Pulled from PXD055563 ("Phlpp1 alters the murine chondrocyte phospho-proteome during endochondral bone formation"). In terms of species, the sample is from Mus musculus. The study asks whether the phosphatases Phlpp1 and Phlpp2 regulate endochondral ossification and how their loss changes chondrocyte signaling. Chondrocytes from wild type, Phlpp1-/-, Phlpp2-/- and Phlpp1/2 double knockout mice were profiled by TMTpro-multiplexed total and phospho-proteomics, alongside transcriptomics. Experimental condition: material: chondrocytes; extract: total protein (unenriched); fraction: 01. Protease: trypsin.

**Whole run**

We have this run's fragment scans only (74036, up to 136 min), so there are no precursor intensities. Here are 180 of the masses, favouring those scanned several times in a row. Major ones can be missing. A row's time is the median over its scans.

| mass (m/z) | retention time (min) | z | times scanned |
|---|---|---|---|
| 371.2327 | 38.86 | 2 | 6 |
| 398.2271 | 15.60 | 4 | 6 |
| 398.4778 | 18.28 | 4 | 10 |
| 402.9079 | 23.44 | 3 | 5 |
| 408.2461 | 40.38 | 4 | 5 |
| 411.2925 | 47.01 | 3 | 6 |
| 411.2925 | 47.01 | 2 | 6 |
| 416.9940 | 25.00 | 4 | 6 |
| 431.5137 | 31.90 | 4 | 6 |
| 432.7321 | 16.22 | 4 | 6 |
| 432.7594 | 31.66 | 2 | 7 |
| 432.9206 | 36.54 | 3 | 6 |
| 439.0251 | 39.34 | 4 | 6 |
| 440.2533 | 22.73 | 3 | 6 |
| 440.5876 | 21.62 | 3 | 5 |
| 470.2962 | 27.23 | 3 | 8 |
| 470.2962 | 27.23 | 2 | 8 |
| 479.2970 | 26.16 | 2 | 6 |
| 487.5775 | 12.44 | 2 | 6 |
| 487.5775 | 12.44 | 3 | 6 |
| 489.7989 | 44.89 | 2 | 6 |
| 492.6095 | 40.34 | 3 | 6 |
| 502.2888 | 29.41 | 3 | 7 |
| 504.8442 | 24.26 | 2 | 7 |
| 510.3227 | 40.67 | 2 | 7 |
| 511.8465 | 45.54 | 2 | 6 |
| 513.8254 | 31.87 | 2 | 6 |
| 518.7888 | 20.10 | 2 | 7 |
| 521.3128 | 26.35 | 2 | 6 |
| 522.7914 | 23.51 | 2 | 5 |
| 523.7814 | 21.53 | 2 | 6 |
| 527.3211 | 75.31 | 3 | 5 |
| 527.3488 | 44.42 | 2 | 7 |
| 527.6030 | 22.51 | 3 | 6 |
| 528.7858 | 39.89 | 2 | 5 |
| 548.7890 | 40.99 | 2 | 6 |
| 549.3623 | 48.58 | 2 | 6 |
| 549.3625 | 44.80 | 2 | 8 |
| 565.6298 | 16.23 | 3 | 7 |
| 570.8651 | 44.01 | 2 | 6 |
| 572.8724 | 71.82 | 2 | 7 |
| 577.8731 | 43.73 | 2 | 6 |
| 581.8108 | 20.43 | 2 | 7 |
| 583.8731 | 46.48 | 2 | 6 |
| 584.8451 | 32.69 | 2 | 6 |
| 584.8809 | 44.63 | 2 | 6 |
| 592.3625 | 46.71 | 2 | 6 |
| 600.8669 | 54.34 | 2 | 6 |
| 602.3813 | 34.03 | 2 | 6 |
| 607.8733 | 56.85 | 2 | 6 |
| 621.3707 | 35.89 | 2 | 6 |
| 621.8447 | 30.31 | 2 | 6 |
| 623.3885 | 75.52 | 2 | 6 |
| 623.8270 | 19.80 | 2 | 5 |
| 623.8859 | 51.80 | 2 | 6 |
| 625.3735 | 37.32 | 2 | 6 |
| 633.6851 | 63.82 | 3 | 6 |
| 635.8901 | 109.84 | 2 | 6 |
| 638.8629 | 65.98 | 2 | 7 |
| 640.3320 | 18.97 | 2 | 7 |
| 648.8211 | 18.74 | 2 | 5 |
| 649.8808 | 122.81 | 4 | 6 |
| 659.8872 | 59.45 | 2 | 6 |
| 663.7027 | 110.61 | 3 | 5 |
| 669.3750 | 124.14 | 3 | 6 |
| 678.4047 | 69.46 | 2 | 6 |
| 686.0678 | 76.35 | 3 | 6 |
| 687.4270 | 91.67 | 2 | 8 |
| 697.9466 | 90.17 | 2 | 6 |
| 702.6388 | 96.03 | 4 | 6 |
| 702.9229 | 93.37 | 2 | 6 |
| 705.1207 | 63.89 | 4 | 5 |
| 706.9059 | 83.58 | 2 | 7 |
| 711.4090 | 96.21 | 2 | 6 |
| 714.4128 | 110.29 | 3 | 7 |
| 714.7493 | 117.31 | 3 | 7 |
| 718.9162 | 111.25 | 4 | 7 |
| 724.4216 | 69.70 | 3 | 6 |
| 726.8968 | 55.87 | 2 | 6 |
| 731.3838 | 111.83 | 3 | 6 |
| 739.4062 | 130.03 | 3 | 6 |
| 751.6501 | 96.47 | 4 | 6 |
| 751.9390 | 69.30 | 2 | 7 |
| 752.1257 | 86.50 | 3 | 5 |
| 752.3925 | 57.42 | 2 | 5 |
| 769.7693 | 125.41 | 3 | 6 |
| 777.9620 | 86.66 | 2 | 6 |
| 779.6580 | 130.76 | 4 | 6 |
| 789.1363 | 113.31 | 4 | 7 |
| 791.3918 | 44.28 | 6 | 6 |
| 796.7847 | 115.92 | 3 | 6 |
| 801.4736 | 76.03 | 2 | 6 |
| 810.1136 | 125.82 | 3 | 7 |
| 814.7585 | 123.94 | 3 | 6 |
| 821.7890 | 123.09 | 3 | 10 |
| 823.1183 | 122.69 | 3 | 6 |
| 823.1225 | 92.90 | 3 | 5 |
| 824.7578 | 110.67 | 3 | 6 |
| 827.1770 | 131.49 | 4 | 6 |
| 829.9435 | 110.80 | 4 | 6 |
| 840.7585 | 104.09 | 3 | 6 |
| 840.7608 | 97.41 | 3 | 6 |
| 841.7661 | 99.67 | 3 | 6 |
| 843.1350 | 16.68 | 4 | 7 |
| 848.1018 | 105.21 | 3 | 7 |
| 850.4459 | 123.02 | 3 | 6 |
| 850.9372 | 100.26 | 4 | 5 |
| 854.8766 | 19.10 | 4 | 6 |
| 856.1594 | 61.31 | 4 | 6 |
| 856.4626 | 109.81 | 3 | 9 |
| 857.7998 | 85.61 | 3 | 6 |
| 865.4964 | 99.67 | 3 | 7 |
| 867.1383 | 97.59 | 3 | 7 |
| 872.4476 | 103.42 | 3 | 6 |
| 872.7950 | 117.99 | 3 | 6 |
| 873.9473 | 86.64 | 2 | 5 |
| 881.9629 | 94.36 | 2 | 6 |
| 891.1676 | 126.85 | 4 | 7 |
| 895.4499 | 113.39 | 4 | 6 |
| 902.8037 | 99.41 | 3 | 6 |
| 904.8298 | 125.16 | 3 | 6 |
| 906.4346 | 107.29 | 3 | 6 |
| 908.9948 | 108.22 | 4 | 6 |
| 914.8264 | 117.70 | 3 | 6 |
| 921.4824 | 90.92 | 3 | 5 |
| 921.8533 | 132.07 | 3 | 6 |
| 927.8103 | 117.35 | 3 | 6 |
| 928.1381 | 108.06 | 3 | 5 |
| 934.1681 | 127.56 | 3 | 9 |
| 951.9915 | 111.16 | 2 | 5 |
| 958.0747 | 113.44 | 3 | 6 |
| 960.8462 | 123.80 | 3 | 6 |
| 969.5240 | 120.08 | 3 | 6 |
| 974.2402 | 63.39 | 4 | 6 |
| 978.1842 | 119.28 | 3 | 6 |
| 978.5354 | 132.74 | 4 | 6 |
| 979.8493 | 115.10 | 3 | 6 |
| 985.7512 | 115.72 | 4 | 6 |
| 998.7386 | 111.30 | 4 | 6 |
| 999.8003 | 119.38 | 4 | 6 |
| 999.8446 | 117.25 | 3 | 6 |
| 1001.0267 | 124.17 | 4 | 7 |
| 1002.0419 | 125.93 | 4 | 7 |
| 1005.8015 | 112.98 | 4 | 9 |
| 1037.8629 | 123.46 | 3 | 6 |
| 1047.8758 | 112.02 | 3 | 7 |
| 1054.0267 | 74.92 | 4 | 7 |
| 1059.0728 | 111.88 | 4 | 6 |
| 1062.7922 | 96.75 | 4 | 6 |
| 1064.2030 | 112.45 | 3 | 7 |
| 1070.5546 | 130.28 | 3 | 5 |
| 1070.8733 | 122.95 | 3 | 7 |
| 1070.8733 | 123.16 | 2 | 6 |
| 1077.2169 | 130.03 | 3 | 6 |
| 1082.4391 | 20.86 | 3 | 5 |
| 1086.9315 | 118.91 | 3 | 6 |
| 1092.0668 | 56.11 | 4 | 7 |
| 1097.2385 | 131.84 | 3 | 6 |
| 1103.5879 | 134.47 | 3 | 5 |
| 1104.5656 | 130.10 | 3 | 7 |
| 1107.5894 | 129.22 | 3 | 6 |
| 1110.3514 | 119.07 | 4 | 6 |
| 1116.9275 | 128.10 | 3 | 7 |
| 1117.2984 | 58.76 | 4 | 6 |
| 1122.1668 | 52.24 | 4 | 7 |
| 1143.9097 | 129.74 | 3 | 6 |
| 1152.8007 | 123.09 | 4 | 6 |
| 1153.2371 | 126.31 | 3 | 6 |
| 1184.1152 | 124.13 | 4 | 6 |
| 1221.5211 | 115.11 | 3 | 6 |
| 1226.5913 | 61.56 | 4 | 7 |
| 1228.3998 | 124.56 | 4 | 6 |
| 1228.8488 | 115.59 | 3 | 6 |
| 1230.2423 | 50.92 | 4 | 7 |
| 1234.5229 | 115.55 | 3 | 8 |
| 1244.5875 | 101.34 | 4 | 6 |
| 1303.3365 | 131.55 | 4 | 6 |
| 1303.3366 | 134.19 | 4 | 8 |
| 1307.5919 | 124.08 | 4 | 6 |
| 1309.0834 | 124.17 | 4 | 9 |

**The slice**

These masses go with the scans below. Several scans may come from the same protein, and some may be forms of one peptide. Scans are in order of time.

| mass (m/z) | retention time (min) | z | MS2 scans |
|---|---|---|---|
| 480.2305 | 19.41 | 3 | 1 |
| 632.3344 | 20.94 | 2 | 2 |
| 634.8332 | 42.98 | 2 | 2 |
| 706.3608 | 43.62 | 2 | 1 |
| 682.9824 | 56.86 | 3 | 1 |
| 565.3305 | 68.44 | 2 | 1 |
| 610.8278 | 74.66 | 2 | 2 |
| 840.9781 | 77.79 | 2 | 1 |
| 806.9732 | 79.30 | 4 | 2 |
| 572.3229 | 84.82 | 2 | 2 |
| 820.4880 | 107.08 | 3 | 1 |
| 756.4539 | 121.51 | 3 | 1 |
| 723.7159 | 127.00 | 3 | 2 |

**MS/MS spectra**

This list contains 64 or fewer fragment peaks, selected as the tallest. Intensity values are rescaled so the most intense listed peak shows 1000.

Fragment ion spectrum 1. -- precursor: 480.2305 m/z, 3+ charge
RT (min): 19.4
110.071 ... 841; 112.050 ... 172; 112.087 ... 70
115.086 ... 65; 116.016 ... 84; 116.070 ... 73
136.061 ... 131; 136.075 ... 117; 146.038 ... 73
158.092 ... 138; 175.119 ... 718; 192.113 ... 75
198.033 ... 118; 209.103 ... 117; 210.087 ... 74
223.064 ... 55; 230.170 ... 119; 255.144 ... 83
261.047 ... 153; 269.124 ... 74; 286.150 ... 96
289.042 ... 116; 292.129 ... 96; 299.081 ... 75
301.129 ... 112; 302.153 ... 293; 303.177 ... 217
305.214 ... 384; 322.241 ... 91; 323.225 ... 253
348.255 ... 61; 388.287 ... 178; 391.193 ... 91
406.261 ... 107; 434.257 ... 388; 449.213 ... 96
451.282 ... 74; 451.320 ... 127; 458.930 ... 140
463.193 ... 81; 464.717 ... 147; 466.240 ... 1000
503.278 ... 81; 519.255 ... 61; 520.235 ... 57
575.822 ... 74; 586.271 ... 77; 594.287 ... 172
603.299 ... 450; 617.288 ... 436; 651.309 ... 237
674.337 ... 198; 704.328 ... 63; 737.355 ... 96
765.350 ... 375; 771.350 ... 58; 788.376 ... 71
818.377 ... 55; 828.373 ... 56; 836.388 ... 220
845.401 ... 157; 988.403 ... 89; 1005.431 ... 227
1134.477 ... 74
Assigned peaks: 175.119 y1 | 303.177 y2 | 466.240 y3 | 603.299 y4 | 302.153 y4^2+ | 674.337 y5 | 788.376 y6 | 845.401 y7 | 1005.431 y8 | 434.257 b1 | 594.287 b2 | 651.309 b3 | 765.350 b4 | 836.388 b5 | 158.092 y1-17 | 286.150 y2-17 | 449.213 y3-17 | 586.271 y4-17 | 771.350 y6-17 | 828.373 y7-17 | 988.403 y8-17 | 818.377 b5-18 | 406.261 a1 | 737.355 a4 | 209.103 int AH | 292.129 int YQ | 301.129 int HY | 110.071 immonium H | 112.087 immonium R-17 | 136.075 immonium Y | 305.214 intact tag
Putative IDs:
  [+304.2071]-EC[+57.0215]GNAHYQR | 99%
Protein: Isoform 2 of Peptidyl-prolyl cis-trans isomerase FKBP8 (Fkbp8, O35465-2) (or a close relative)

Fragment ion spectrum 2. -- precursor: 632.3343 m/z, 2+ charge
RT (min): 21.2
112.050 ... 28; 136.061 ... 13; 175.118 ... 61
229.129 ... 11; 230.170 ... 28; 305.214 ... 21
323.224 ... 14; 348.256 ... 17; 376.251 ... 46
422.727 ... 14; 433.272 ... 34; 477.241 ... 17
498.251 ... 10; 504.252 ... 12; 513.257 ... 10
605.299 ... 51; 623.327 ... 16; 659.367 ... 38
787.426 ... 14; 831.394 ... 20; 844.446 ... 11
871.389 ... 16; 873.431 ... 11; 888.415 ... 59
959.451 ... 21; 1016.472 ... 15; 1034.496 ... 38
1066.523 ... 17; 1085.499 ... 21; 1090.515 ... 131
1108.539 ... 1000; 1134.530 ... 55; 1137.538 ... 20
Assigned peaks: 175.118 y1 | 477.241 y5 | 605.299 y6 | 831.394 y8 | 888.415 y9 | 376.251 b1 | 433.272 b2 | 659.367 b4 | 787.426 b5 | 844.446 b6 | 229.129 y2-17 | 871.389 y9-17 | 348.256 a1 | 623.327 precursor-18^2+ | 305.214 intact tag
Putative IDs:
  [+304.2071]-AGPEQGSSAR | 99%
Protein: EH domain binding protein 1-like 1 (Ehbp1l1, E9QP49)

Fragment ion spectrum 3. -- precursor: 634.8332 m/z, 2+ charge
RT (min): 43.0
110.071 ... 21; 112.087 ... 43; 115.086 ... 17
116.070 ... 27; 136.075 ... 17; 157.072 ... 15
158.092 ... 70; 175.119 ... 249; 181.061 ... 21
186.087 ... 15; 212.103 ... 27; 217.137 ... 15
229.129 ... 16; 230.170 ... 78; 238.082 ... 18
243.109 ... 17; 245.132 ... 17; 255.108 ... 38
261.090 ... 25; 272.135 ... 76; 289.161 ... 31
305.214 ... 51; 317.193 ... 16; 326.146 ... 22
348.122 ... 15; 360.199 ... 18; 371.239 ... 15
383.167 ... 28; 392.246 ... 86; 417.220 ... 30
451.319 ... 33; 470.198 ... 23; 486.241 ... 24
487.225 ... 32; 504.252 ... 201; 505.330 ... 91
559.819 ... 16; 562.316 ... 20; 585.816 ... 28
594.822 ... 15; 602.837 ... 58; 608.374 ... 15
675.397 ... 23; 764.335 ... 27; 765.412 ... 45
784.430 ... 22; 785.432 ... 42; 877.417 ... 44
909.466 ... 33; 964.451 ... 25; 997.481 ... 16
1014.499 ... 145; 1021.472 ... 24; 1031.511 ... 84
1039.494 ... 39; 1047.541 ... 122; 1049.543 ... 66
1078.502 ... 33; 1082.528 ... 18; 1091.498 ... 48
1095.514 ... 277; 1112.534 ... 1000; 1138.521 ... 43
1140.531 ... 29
Assigned peaks: 175.119 y1 | 289.161 y2 | 360.199 y3 | 417.220 y4 | 504.252 y5 | 764.335 y7 | 877.417 y8 | 392.246 b1 | 505.330 b2 | 765.412 b4 | 909.466 b6 | 158.092 y1-17 | 272.135 y2-17 | 486.241 y5-18 | 487.225 y5-17 | 608.374 a3 | 243.109 int GAN | 348.122 int MES | 112.087 immonium R-17 | 305.214 intact tag
Putative IDs:
  [+304.2071]-SLMESGANR | 99%
Protein: EH domain binding protein 1-like 1 (Ehbp1l1, E9QP49)

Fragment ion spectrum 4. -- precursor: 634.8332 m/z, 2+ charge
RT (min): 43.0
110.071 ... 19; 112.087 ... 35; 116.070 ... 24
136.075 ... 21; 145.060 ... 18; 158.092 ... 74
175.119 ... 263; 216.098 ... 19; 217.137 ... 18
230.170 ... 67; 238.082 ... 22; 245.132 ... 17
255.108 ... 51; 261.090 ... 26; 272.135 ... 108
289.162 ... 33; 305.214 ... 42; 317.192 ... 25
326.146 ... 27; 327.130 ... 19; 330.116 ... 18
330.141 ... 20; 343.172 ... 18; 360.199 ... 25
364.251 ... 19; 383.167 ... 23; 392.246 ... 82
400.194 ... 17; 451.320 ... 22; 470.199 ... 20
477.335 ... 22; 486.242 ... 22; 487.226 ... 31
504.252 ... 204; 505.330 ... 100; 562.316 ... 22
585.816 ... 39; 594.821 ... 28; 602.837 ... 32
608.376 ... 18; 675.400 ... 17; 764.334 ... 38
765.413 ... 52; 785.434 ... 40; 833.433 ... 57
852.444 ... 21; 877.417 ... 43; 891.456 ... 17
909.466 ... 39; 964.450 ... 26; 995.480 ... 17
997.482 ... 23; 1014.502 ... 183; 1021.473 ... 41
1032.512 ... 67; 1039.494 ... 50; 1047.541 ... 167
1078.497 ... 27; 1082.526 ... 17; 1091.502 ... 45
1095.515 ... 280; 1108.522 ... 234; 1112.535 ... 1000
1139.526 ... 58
Same precursor as scan 3 and at about the same time. The peaks in common include scan 3's b4, b6, y1, y2, y3, y5, y7 and y8.
Assigned peaks: 175.119 y1 | 289.162 y2 | 360.199 y3 | 504.252 y5 | 764.334 y7 | 877.417 y8 | 392.246 b1 | 505.330 b2 | 765.413 b4 | 852.444 b5 | 909.466 b6 | 158.092 y1-17 | 272.135 y2-17 | 343.172 y3-17 | 400.194 y4-17 | 486.242 y5-18 | 487.226 y5-17 | 891.456 b6-18 | 364.251 a1 | 477.335 a2 | 608.376 a3 | 216.098 int SGA | 330.141 int SGAN | 112.087 immonium R-17 | 305.214 intact tag
Putative IDs:
  [+304.2071]-SLMESGANR | 99%
Protein: EH domain binding protein 1-like 1 (Ehbp1l1, E9QP49)

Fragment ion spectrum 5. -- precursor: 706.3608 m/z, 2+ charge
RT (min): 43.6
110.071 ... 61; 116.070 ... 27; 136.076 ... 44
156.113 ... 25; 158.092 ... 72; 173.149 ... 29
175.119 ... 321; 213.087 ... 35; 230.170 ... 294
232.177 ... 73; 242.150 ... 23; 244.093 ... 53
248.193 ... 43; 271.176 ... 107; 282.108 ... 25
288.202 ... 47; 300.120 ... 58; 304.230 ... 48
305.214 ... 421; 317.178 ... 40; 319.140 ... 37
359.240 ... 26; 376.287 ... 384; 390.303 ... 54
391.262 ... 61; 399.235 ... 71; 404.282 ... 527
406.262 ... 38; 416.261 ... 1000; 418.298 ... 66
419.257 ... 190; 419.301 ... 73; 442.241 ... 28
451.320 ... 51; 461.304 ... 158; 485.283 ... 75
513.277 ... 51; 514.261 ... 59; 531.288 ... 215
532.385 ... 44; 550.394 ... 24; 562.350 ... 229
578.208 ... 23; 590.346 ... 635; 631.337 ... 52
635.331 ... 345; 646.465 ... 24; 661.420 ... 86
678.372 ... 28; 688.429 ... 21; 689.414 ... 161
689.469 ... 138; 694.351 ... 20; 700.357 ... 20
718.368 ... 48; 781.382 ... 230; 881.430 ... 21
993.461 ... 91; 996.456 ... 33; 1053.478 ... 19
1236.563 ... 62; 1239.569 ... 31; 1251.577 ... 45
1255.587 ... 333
Assigned peaks: 175.119 y1 | 288.202 y2 | 359.240 y3 | 416.261 y4 | 531.288 y5 | 694.351 y6 | 781.382 y7 | 993.461 y9 | 419.257 b1 | 631.337 b3 | 718.368 b4 | 881.430 b5 | 996.456 b6 | 1053.478 b7 | 158.092 y1-17 | 271.176 y2-17 | 399.235 y4-17 | 514.261 y5-17 | 700.357 b4-18 | 391.262 a1 | 242.150 int GAI | 244.093 int N[+0.9840]GA | 282.108 int PDS-18 | 300.120 int PDS | 578.208 int PDSYN[+0.9840] | 136.076 immonium Y | 305.214 intact tag
Putative IDs:
  [+304.2071]-NPDSYN[+0.9840]GAIR | 99%
Protein: NudC domain-containing protein 3 (Nudcd3, Q8R1N4)

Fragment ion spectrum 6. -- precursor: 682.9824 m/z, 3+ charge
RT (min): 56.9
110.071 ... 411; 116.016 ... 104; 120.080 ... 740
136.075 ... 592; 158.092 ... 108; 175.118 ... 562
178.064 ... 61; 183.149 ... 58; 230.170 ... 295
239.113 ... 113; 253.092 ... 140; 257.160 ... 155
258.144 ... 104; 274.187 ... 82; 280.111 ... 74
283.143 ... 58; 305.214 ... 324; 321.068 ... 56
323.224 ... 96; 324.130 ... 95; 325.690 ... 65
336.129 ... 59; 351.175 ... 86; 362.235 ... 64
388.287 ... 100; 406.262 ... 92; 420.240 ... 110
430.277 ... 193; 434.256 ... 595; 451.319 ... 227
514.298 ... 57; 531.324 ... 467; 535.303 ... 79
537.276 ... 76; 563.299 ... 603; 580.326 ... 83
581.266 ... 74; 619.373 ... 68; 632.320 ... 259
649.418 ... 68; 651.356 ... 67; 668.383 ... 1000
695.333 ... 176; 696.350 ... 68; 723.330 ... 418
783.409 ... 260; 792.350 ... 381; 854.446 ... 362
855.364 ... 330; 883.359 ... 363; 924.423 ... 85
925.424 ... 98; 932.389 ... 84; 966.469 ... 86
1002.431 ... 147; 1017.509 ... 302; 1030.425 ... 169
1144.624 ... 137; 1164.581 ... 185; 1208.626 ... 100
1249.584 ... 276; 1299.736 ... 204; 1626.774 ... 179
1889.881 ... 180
Assigned peaks: 175.118 y1 | 274.187 y2 | 430.277 y4 | 531.324 y5 | 668.383 y6 | 783.409 y7 | 854.446 y8 | 1017.509 y9 | 1164.581 y10 | 434.256 b1 | 563.299 b2 | 723.330 b3 | 883.359 b4 | 1030.425 b5 | 158.092 y1-17 | 257.160 y2-17 | 514.298 y5-17 | 651.356 y6-17 | 325.690 y6-18^2+ | 406.262 a1 | 535.303 a2 | 695.333 a3 | 855.364 a4 | 1002.431 a5 | 239.113 int HT | 253.092 int DH | 258.144 int TGV | 321.068 int C[+57.0215]C[+57.0215] | 324.130 int ADH | 110.071 immonium H | 120.080 immonium F | 136.075 immonium Y | 305.214 intact tag
Putative IDs:
  [+304.2071]-EEC[+57.0215]C[+57.0215]FYADHTGVVR | 99%
Protein: MLV-related proviral Env polyprotein (P10404)

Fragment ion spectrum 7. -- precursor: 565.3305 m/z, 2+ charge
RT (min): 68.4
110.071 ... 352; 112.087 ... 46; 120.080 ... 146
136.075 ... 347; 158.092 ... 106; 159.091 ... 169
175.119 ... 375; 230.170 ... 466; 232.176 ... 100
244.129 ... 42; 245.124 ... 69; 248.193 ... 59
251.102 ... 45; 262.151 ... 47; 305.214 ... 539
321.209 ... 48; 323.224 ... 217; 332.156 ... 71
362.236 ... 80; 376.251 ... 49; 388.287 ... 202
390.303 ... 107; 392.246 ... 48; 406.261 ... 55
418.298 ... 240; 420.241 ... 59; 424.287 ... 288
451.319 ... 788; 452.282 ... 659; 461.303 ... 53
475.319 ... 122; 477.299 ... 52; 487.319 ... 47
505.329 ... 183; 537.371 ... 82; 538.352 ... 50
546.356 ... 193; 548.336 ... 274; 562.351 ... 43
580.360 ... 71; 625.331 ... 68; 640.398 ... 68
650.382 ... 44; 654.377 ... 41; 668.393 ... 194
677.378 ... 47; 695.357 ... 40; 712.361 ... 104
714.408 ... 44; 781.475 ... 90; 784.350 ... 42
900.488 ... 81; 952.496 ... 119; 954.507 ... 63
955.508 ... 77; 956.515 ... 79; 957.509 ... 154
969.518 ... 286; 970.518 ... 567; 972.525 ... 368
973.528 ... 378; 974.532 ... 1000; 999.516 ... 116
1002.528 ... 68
Assigned peaks: 175.119 y1 | 262.151 y2 | 625.331 y5 | 712.361 y6 | 418.298 b1 | 505.329 b2 | 668.393 b3 | 781.475 b4 | 158.092 y1-17 | 245.124 y2-17 | 332.156 y3-17 | 487.319 b2-18 | 650.382 b3-18 | 390.303 a1 | 640.398 a3 | 112.087 immonium R-17 | 136.075 immonium Y | 305.214 intact tag
Putative IDs:
  [+304.2071]-LSYLSSR | 99%
Protein: Teneurin-1 (Tenm1, Q9WTS4) (or a close relative)

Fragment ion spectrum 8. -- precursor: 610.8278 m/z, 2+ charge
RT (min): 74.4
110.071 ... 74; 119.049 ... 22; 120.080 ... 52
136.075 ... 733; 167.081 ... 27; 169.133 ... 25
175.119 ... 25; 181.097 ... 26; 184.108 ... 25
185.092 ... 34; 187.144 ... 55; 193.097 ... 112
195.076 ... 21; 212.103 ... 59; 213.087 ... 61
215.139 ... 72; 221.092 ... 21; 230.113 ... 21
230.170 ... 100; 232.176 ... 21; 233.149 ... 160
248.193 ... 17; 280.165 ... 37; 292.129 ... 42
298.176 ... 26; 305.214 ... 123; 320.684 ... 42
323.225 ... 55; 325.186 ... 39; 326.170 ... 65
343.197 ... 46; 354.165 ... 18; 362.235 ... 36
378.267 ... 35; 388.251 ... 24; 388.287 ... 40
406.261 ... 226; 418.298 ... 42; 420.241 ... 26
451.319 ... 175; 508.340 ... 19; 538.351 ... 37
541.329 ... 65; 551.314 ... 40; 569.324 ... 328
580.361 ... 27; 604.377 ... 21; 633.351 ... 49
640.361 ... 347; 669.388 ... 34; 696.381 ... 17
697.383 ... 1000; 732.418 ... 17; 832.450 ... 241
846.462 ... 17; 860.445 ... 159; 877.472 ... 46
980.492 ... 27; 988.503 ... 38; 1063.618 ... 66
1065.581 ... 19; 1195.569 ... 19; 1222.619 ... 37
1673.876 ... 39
Assigned peaks: 233.149 y2 | 406.261 b1 | 569.324 b2 | 640.361 b3 | 697.383 b4 | 860.445 b5 | 988.503 b6 | 215.139 y2-18 | 343.197 y3-18 | 551.314 b2-18 | 378.267 a1 | 541.329 a2 | 669.388 a4 | 832.450 a5 | 193.097 int GY-28 | 212.103 int QT-18 | 221.092 int GY | 230.113 int QT | 292.129 int YQ | 136.075 immonium Y | 305.214 intact tag
Putative IDs:
  [+304.2071]-TYAGYQTL | 98%
Protein: Isoform LAMP-2C of Lysosome-associated membrane glycoprotein 2 (Lamp2, P17047-3) (or a close relative)

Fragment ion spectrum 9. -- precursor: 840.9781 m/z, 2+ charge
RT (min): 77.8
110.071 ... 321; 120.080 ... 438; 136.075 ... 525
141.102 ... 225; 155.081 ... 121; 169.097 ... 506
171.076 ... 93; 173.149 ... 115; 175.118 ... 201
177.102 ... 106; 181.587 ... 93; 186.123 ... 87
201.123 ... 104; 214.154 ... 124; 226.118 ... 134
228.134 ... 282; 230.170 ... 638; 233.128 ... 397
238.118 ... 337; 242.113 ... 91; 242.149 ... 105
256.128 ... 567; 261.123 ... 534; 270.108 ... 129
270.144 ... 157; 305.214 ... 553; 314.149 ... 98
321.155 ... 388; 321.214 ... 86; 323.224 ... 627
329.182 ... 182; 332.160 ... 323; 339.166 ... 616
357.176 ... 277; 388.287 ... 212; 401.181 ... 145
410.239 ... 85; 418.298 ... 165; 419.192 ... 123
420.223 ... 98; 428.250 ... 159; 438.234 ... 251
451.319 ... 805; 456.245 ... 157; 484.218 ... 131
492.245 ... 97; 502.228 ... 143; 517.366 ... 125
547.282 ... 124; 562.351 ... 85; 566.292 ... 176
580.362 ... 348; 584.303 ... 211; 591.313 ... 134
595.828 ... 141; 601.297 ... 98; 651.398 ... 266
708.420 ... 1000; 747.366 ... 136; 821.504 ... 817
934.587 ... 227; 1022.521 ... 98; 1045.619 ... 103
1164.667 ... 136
Assigned peaks: 451.319 y1 | 580.362 y2 | 651.398 y3 | 708.420 y4 | 821.504 y5 | 934.587 y6 | 261.123 b2 | 332.160 b3 | 419.192 b4 | 747.366 b7 | 562.351 y2-18 | 1045.619 y7-17 | 314.149 b3-18 | 401.181 b4-18 | 502.228 b5-18 | 601.297 b6-18 | 233.128 a2 | 238.118 int PAS-18 | 242.149 int LGA | 256.128 int PAS | 329.182 int TVQ | 357.176 int PAST | 456.245 int PASTV | 584.303 int PASTVQ | 136.075 immonium Y | 305.214 intact tag
Putative IDs:
  YPASTVQILGAEK[+304.2071] | 99%
Protein: Nucleolar protein 56 (Nop56, Q9D6Z1)

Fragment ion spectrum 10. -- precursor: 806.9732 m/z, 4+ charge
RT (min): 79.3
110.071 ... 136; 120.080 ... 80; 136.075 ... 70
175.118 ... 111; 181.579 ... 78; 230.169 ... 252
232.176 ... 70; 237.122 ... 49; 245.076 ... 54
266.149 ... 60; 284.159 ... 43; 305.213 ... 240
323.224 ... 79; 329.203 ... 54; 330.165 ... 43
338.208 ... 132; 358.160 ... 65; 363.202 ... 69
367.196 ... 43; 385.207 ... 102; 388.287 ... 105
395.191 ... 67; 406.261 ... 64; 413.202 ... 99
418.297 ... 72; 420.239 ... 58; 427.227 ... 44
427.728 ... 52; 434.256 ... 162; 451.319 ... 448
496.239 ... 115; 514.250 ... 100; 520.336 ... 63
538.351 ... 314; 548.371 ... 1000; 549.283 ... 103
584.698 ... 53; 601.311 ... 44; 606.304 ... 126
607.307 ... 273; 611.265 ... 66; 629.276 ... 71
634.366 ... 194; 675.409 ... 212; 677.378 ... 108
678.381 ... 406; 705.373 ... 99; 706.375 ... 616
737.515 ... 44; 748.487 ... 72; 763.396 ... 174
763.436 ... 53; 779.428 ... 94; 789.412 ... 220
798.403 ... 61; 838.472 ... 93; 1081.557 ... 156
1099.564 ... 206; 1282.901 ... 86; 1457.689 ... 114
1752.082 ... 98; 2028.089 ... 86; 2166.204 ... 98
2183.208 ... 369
Assigned peaks: 451.319 y1 | 548.371 y2 | 748.487 y4 | 737.515 b1 | 1282.901 b3 | 1752.082 b7 | 584.698 b7^3+ | 634.366 y9-18^2+ | 2166.204 b11-18 | 266.149 int PVS-18 | 284.159 int PVS | 305.213 intact tag
Putative IDs:
  [+304.2071]-K[+304.2071]LK[+304.2071]PQEN[+0.9840]GMEDPPVSLPK[+304.2071] | 75%
Protein: Nucleolar protein 56 (Nop56, Q9D6Z1), if the peptide is right

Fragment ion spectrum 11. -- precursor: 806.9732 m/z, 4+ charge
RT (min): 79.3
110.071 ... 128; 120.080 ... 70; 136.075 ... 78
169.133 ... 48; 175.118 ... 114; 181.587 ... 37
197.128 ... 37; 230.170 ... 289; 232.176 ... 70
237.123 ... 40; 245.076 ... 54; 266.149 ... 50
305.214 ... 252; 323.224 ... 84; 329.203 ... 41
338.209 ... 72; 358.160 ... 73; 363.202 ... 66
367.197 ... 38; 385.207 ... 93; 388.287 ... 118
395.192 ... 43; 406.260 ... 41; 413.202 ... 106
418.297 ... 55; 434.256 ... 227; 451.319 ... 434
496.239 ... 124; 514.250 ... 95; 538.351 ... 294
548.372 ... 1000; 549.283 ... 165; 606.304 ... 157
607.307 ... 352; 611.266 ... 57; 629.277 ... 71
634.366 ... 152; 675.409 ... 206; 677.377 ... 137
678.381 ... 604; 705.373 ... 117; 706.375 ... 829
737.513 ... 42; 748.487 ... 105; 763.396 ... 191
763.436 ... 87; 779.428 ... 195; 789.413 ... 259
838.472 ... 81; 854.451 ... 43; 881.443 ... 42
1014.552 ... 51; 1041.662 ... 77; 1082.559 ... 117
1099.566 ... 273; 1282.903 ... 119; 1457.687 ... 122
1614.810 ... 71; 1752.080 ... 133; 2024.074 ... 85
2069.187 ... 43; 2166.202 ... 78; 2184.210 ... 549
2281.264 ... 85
Assigned peaks: 451.319 y1 | 548.372 y2 | 748.487 y4 | 1041.662 y7 | 737.513 b1 | 1282.903 b3 | 1752.080 b7 | 2069.187 b10 | 2184.210 b11 | 2281.264 b12 | 634.366 y9-18^2+ | 2166.202 b11-18 | 305.214 intact tag
Putative IDs:
  [+304.2071]-K[+304.2071]LK[+304.2071]PQEN[+0.9840]GMEDPPVSLPK[+304.2071] | 98%
Protein: Nucleolar protein 56 (Nop56, Q9D6Z1)

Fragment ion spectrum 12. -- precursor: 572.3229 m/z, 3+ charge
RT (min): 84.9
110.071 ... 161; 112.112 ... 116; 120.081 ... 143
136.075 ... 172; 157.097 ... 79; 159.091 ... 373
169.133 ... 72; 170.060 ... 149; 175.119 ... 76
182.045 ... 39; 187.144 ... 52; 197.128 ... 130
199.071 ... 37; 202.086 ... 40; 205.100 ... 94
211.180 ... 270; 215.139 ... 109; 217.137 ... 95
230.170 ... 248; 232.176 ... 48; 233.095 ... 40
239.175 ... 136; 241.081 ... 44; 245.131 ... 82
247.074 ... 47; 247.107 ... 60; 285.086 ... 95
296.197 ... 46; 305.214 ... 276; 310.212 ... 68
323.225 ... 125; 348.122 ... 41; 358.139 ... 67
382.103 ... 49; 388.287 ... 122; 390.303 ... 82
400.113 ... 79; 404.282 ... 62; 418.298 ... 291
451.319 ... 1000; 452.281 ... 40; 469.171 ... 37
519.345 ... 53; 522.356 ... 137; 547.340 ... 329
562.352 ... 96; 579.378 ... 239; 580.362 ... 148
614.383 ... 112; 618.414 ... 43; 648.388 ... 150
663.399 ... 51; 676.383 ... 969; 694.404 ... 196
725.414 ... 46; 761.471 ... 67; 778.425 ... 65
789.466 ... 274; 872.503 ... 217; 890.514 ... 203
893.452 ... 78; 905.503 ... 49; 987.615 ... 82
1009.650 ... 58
Assigned peaks: 451.319 y1 | 522.356 y2 | 579.378 y3 | 694.404 y4 | 418.298 b1 | 547.340 b2 | 676.383 b3 | 789.466 b4 | 890.514 b5 | 562.352 y3-17 | 872.503 b5-18 | 390.303 a1 | 519.345 a2 | 648.388 a3 | 761.471 a4 | 187.144 int IT-28 | 197.128 int IT-18 | 205.100 int TM-28 | 215.139 int IT | 233.095 int TM | 247.074 int MD | 348.122 int TMD | 305.214 intact tag
Putative IDs:
  [+304.2071]-LEEITMDGAK[+304.2071] | 99%
Protein: Nucleolar protein 56 (Nop56, Q9D6Z1)

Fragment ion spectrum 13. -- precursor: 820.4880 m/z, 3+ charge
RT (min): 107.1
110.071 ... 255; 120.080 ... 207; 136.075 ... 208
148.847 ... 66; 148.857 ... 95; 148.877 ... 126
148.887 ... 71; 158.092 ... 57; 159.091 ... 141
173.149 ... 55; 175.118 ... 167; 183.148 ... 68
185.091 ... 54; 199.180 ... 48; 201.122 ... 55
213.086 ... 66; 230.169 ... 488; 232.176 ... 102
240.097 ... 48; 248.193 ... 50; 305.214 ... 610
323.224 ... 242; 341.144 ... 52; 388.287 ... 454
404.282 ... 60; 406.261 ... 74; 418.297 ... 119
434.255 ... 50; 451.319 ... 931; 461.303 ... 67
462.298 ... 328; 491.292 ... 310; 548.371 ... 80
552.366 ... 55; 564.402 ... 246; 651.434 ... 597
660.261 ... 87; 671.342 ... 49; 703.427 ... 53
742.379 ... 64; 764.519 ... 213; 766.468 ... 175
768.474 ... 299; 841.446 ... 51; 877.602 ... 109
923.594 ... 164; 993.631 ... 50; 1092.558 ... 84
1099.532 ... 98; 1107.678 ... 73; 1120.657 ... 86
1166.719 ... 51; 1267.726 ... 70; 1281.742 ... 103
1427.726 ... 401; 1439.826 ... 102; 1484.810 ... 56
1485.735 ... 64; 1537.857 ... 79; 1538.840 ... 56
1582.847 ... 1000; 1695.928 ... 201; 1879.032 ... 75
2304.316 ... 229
Assigned peaks: 451.319 y1 | 564.402 y2 | 651.434 y3 | 764.519 y4 | 877.602 y5 | 491.292 b1 | 923.594 b2 | 462.298 b2^2+ | 1107.678 b4 | 1281.742 b6 | 1582.847 b8 | 1695.928 b9 | 1879.032 b11-17 | 185.091 int PS | 201.122 int IS | 660.261 int PSSSWD | 159.091 immonium W | 305.214 intact tag
Putative IDs:
  [+304.2071]-WK[+304.2071]PSSSWDLISLK[+304.2071] | 99%
Protein: MLV-related proviral Env polyprotein (P10404)

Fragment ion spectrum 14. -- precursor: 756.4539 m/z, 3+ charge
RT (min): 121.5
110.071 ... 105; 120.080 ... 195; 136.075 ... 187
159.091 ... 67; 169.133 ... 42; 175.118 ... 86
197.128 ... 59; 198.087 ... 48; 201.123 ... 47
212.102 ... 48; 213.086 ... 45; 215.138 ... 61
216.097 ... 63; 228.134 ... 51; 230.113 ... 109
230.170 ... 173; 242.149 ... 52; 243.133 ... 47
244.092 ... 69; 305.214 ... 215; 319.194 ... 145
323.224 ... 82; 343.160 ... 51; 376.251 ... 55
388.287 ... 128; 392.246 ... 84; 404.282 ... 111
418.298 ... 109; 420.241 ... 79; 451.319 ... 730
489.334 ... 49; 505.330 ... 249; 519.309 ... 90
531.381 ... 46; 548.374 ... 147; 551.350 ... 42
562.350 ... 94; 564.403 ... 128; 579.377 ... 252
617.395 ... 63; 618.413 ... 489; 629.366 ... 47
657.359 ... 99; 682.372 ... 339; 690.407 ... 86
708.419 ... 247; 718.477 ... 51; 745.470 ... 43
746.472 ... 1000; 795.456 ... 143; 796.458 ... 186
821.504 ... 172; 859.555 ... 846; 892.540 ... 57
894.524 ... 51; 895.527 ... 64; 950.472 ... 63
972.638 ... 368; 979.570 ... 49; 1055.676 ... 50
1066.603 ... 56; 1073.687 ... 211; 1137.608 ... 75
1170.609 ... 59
Assigned peaks: 451.319 y1 | 579.377 y2 | 708.419 y3 | 821.504 y4 | 892.540 y5 | 979.570 y6 | 1066.603 y7 | 392.246 b1 | 505.330 b2 | 618.413 b3 | 746.472 b4 | 859.555 b5 | 972.638 b6 | 1073.687 b7 | 562.350 y2-17 | 690.407 y3-18 | 1055.676 b7-18 | 718.477 a4 | 197.128 int IT-18 | 198.087 int QS-18 | 212.102 int TQ-18 | 215.138 int IT | 216.097 int QS | 230.113 int TQ | 242.149 int LQ | 243.133 int LE | 305.214 intact tag
Putative IDs:
  [+304.2071]-SLLQLITQSSALEQK[+304.2071] | 99%
Protein: DNA ligase 4 (Lig4, Q8BTF7)

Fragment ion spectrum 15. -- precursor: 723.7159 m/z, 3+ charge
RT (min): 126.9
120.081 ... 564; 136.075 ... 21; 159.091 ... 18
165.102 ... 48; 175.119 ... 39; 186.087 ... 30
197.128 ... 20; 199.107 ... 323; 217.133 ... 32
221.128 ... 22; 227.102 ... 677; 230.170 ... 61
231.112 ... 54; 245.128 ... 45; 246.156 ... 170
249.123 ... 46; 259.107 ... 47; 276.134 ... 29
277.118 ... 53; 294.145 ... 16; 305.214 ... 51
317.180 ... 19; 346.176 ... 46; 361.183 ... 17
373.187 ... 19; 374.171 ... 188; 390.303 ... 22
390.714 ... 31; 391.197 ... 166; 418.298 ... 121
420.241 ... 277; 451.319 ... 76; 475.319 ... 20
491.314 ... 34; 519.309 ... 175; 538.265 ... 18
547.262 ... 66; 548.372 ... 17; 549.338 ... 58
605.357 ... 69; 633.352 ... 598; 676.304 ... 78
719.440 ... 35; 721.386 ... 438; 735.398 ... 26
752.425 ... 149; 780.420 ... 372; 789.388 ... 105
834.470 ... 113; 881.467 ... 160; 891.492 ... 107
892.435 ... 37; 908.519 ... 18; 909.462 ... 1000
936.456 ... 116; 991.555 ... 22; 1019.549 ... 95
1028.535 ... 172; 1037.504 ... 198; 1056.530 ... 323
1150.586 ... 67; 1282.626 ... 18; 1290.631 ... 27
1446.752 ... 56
Assigned peaks: 175.119 y1 | 246.156 y2 | 361.183 y3 | 547.262 y4 | 676.304 y5 | 789.388 y6 | 936.456 y7 | 1037.504 y8 | 1150.586 y9 | 418.298 b1 | 549.338 b2 | 721.386 b4 | 834.470 b5 | 891.492 b6 | 1019.549 b7 | 390.303 a1 | 991.555 a7 | 120.081 immonium F | 159.091 immonium W | 305.214 intact tag
Putative IDs:
  [+304.2071]-LMGDLGQLTFLEWDAR | 99%
Protein: NADH dehydrogenase [ubiquinone] 1 alpha subcomplex subunit 9, mitochondrial (Ndufa9, Q9DC69)

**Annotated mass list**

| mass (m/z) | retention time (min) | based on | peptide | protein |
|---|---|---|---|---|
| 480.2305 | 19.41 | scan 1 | [+304.2071]-EC[+57.0215]GNAHYQR | Fkbp8 (or a close relative) |
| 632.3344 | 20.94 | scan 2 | [+304.2071]-AGPEQGSSAR | Ehbp1l1 |
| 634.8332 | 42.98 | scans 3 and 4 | [+304.2071]-SLMESGANR | Ehbp1l1 |
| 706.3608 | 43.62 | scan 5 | [+304.2071]-NPDSYN[+0.9840]GAIR | Nudcd3 |
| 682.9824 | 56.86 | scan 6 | [+304.2071]-EEC[+57.0215]C[+57.0215]FYADHTGVVR | MLV-related proviral Env polyprotein (P10404) |
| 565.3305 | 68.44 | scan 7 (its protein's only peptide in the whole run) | [+304.2071]-LSYLSSR | Tenm1 (or a close relative) (rests on one peptide) |
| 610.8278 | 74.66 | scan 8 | [+304.2071]-TYAGYQTL | Lamp2 (or a close relative) |
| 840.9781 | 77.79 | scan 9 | YPASTVQILGAEK[+304.2071] | Nop56 |
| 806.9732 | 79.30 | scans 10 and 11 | [+304.2071]-K[+304.2071]LK[+304.2071]PQEN[+0.9840]GMEDPPVSLPK[+304.2071] | Nop56 |
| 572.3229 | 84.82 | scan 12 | [+304.2071]-LEEITMDGAK[+304.2071] | Nop56 |
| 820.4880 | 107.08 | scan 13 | [+304.2071]-WK[+304.2071]PSSSWDLISLK[+304.2071] | MLV-related proviral Env polyprotein (P10404) |
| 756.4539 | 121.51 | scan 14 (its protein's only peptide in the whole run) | [+304.2071]-SLLQLITQSSALEQK[+304.2071] | Lig4 (rests on one peptide) |
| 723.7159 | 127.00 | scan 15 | [+304.2071]-LMGDLGQLTFLEWDAR | Ndufa9 |

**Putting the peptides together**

- Scans 2, 3 and 4: 2 peptides of EH domain binding protein 1-like 1 (Ehbp1l1, E9QP49). These scans cover residues 511-520 and 1585-1593 of its 1718 residues.
- Scans 6 and 13: 2 peptides of MLV-related proviral Env polyprotein (P10404). These scans cover residues 139-151 and 531-544 of its 641 residues.
- Scans 9, 11 and 12: 3 peptides of Nucleolar protein 56 (Nop56, Q9D6Z1). These scans cover residues 231-240, 321-333 and 483-500 of its 580 residues. Scan 10 may belong here too.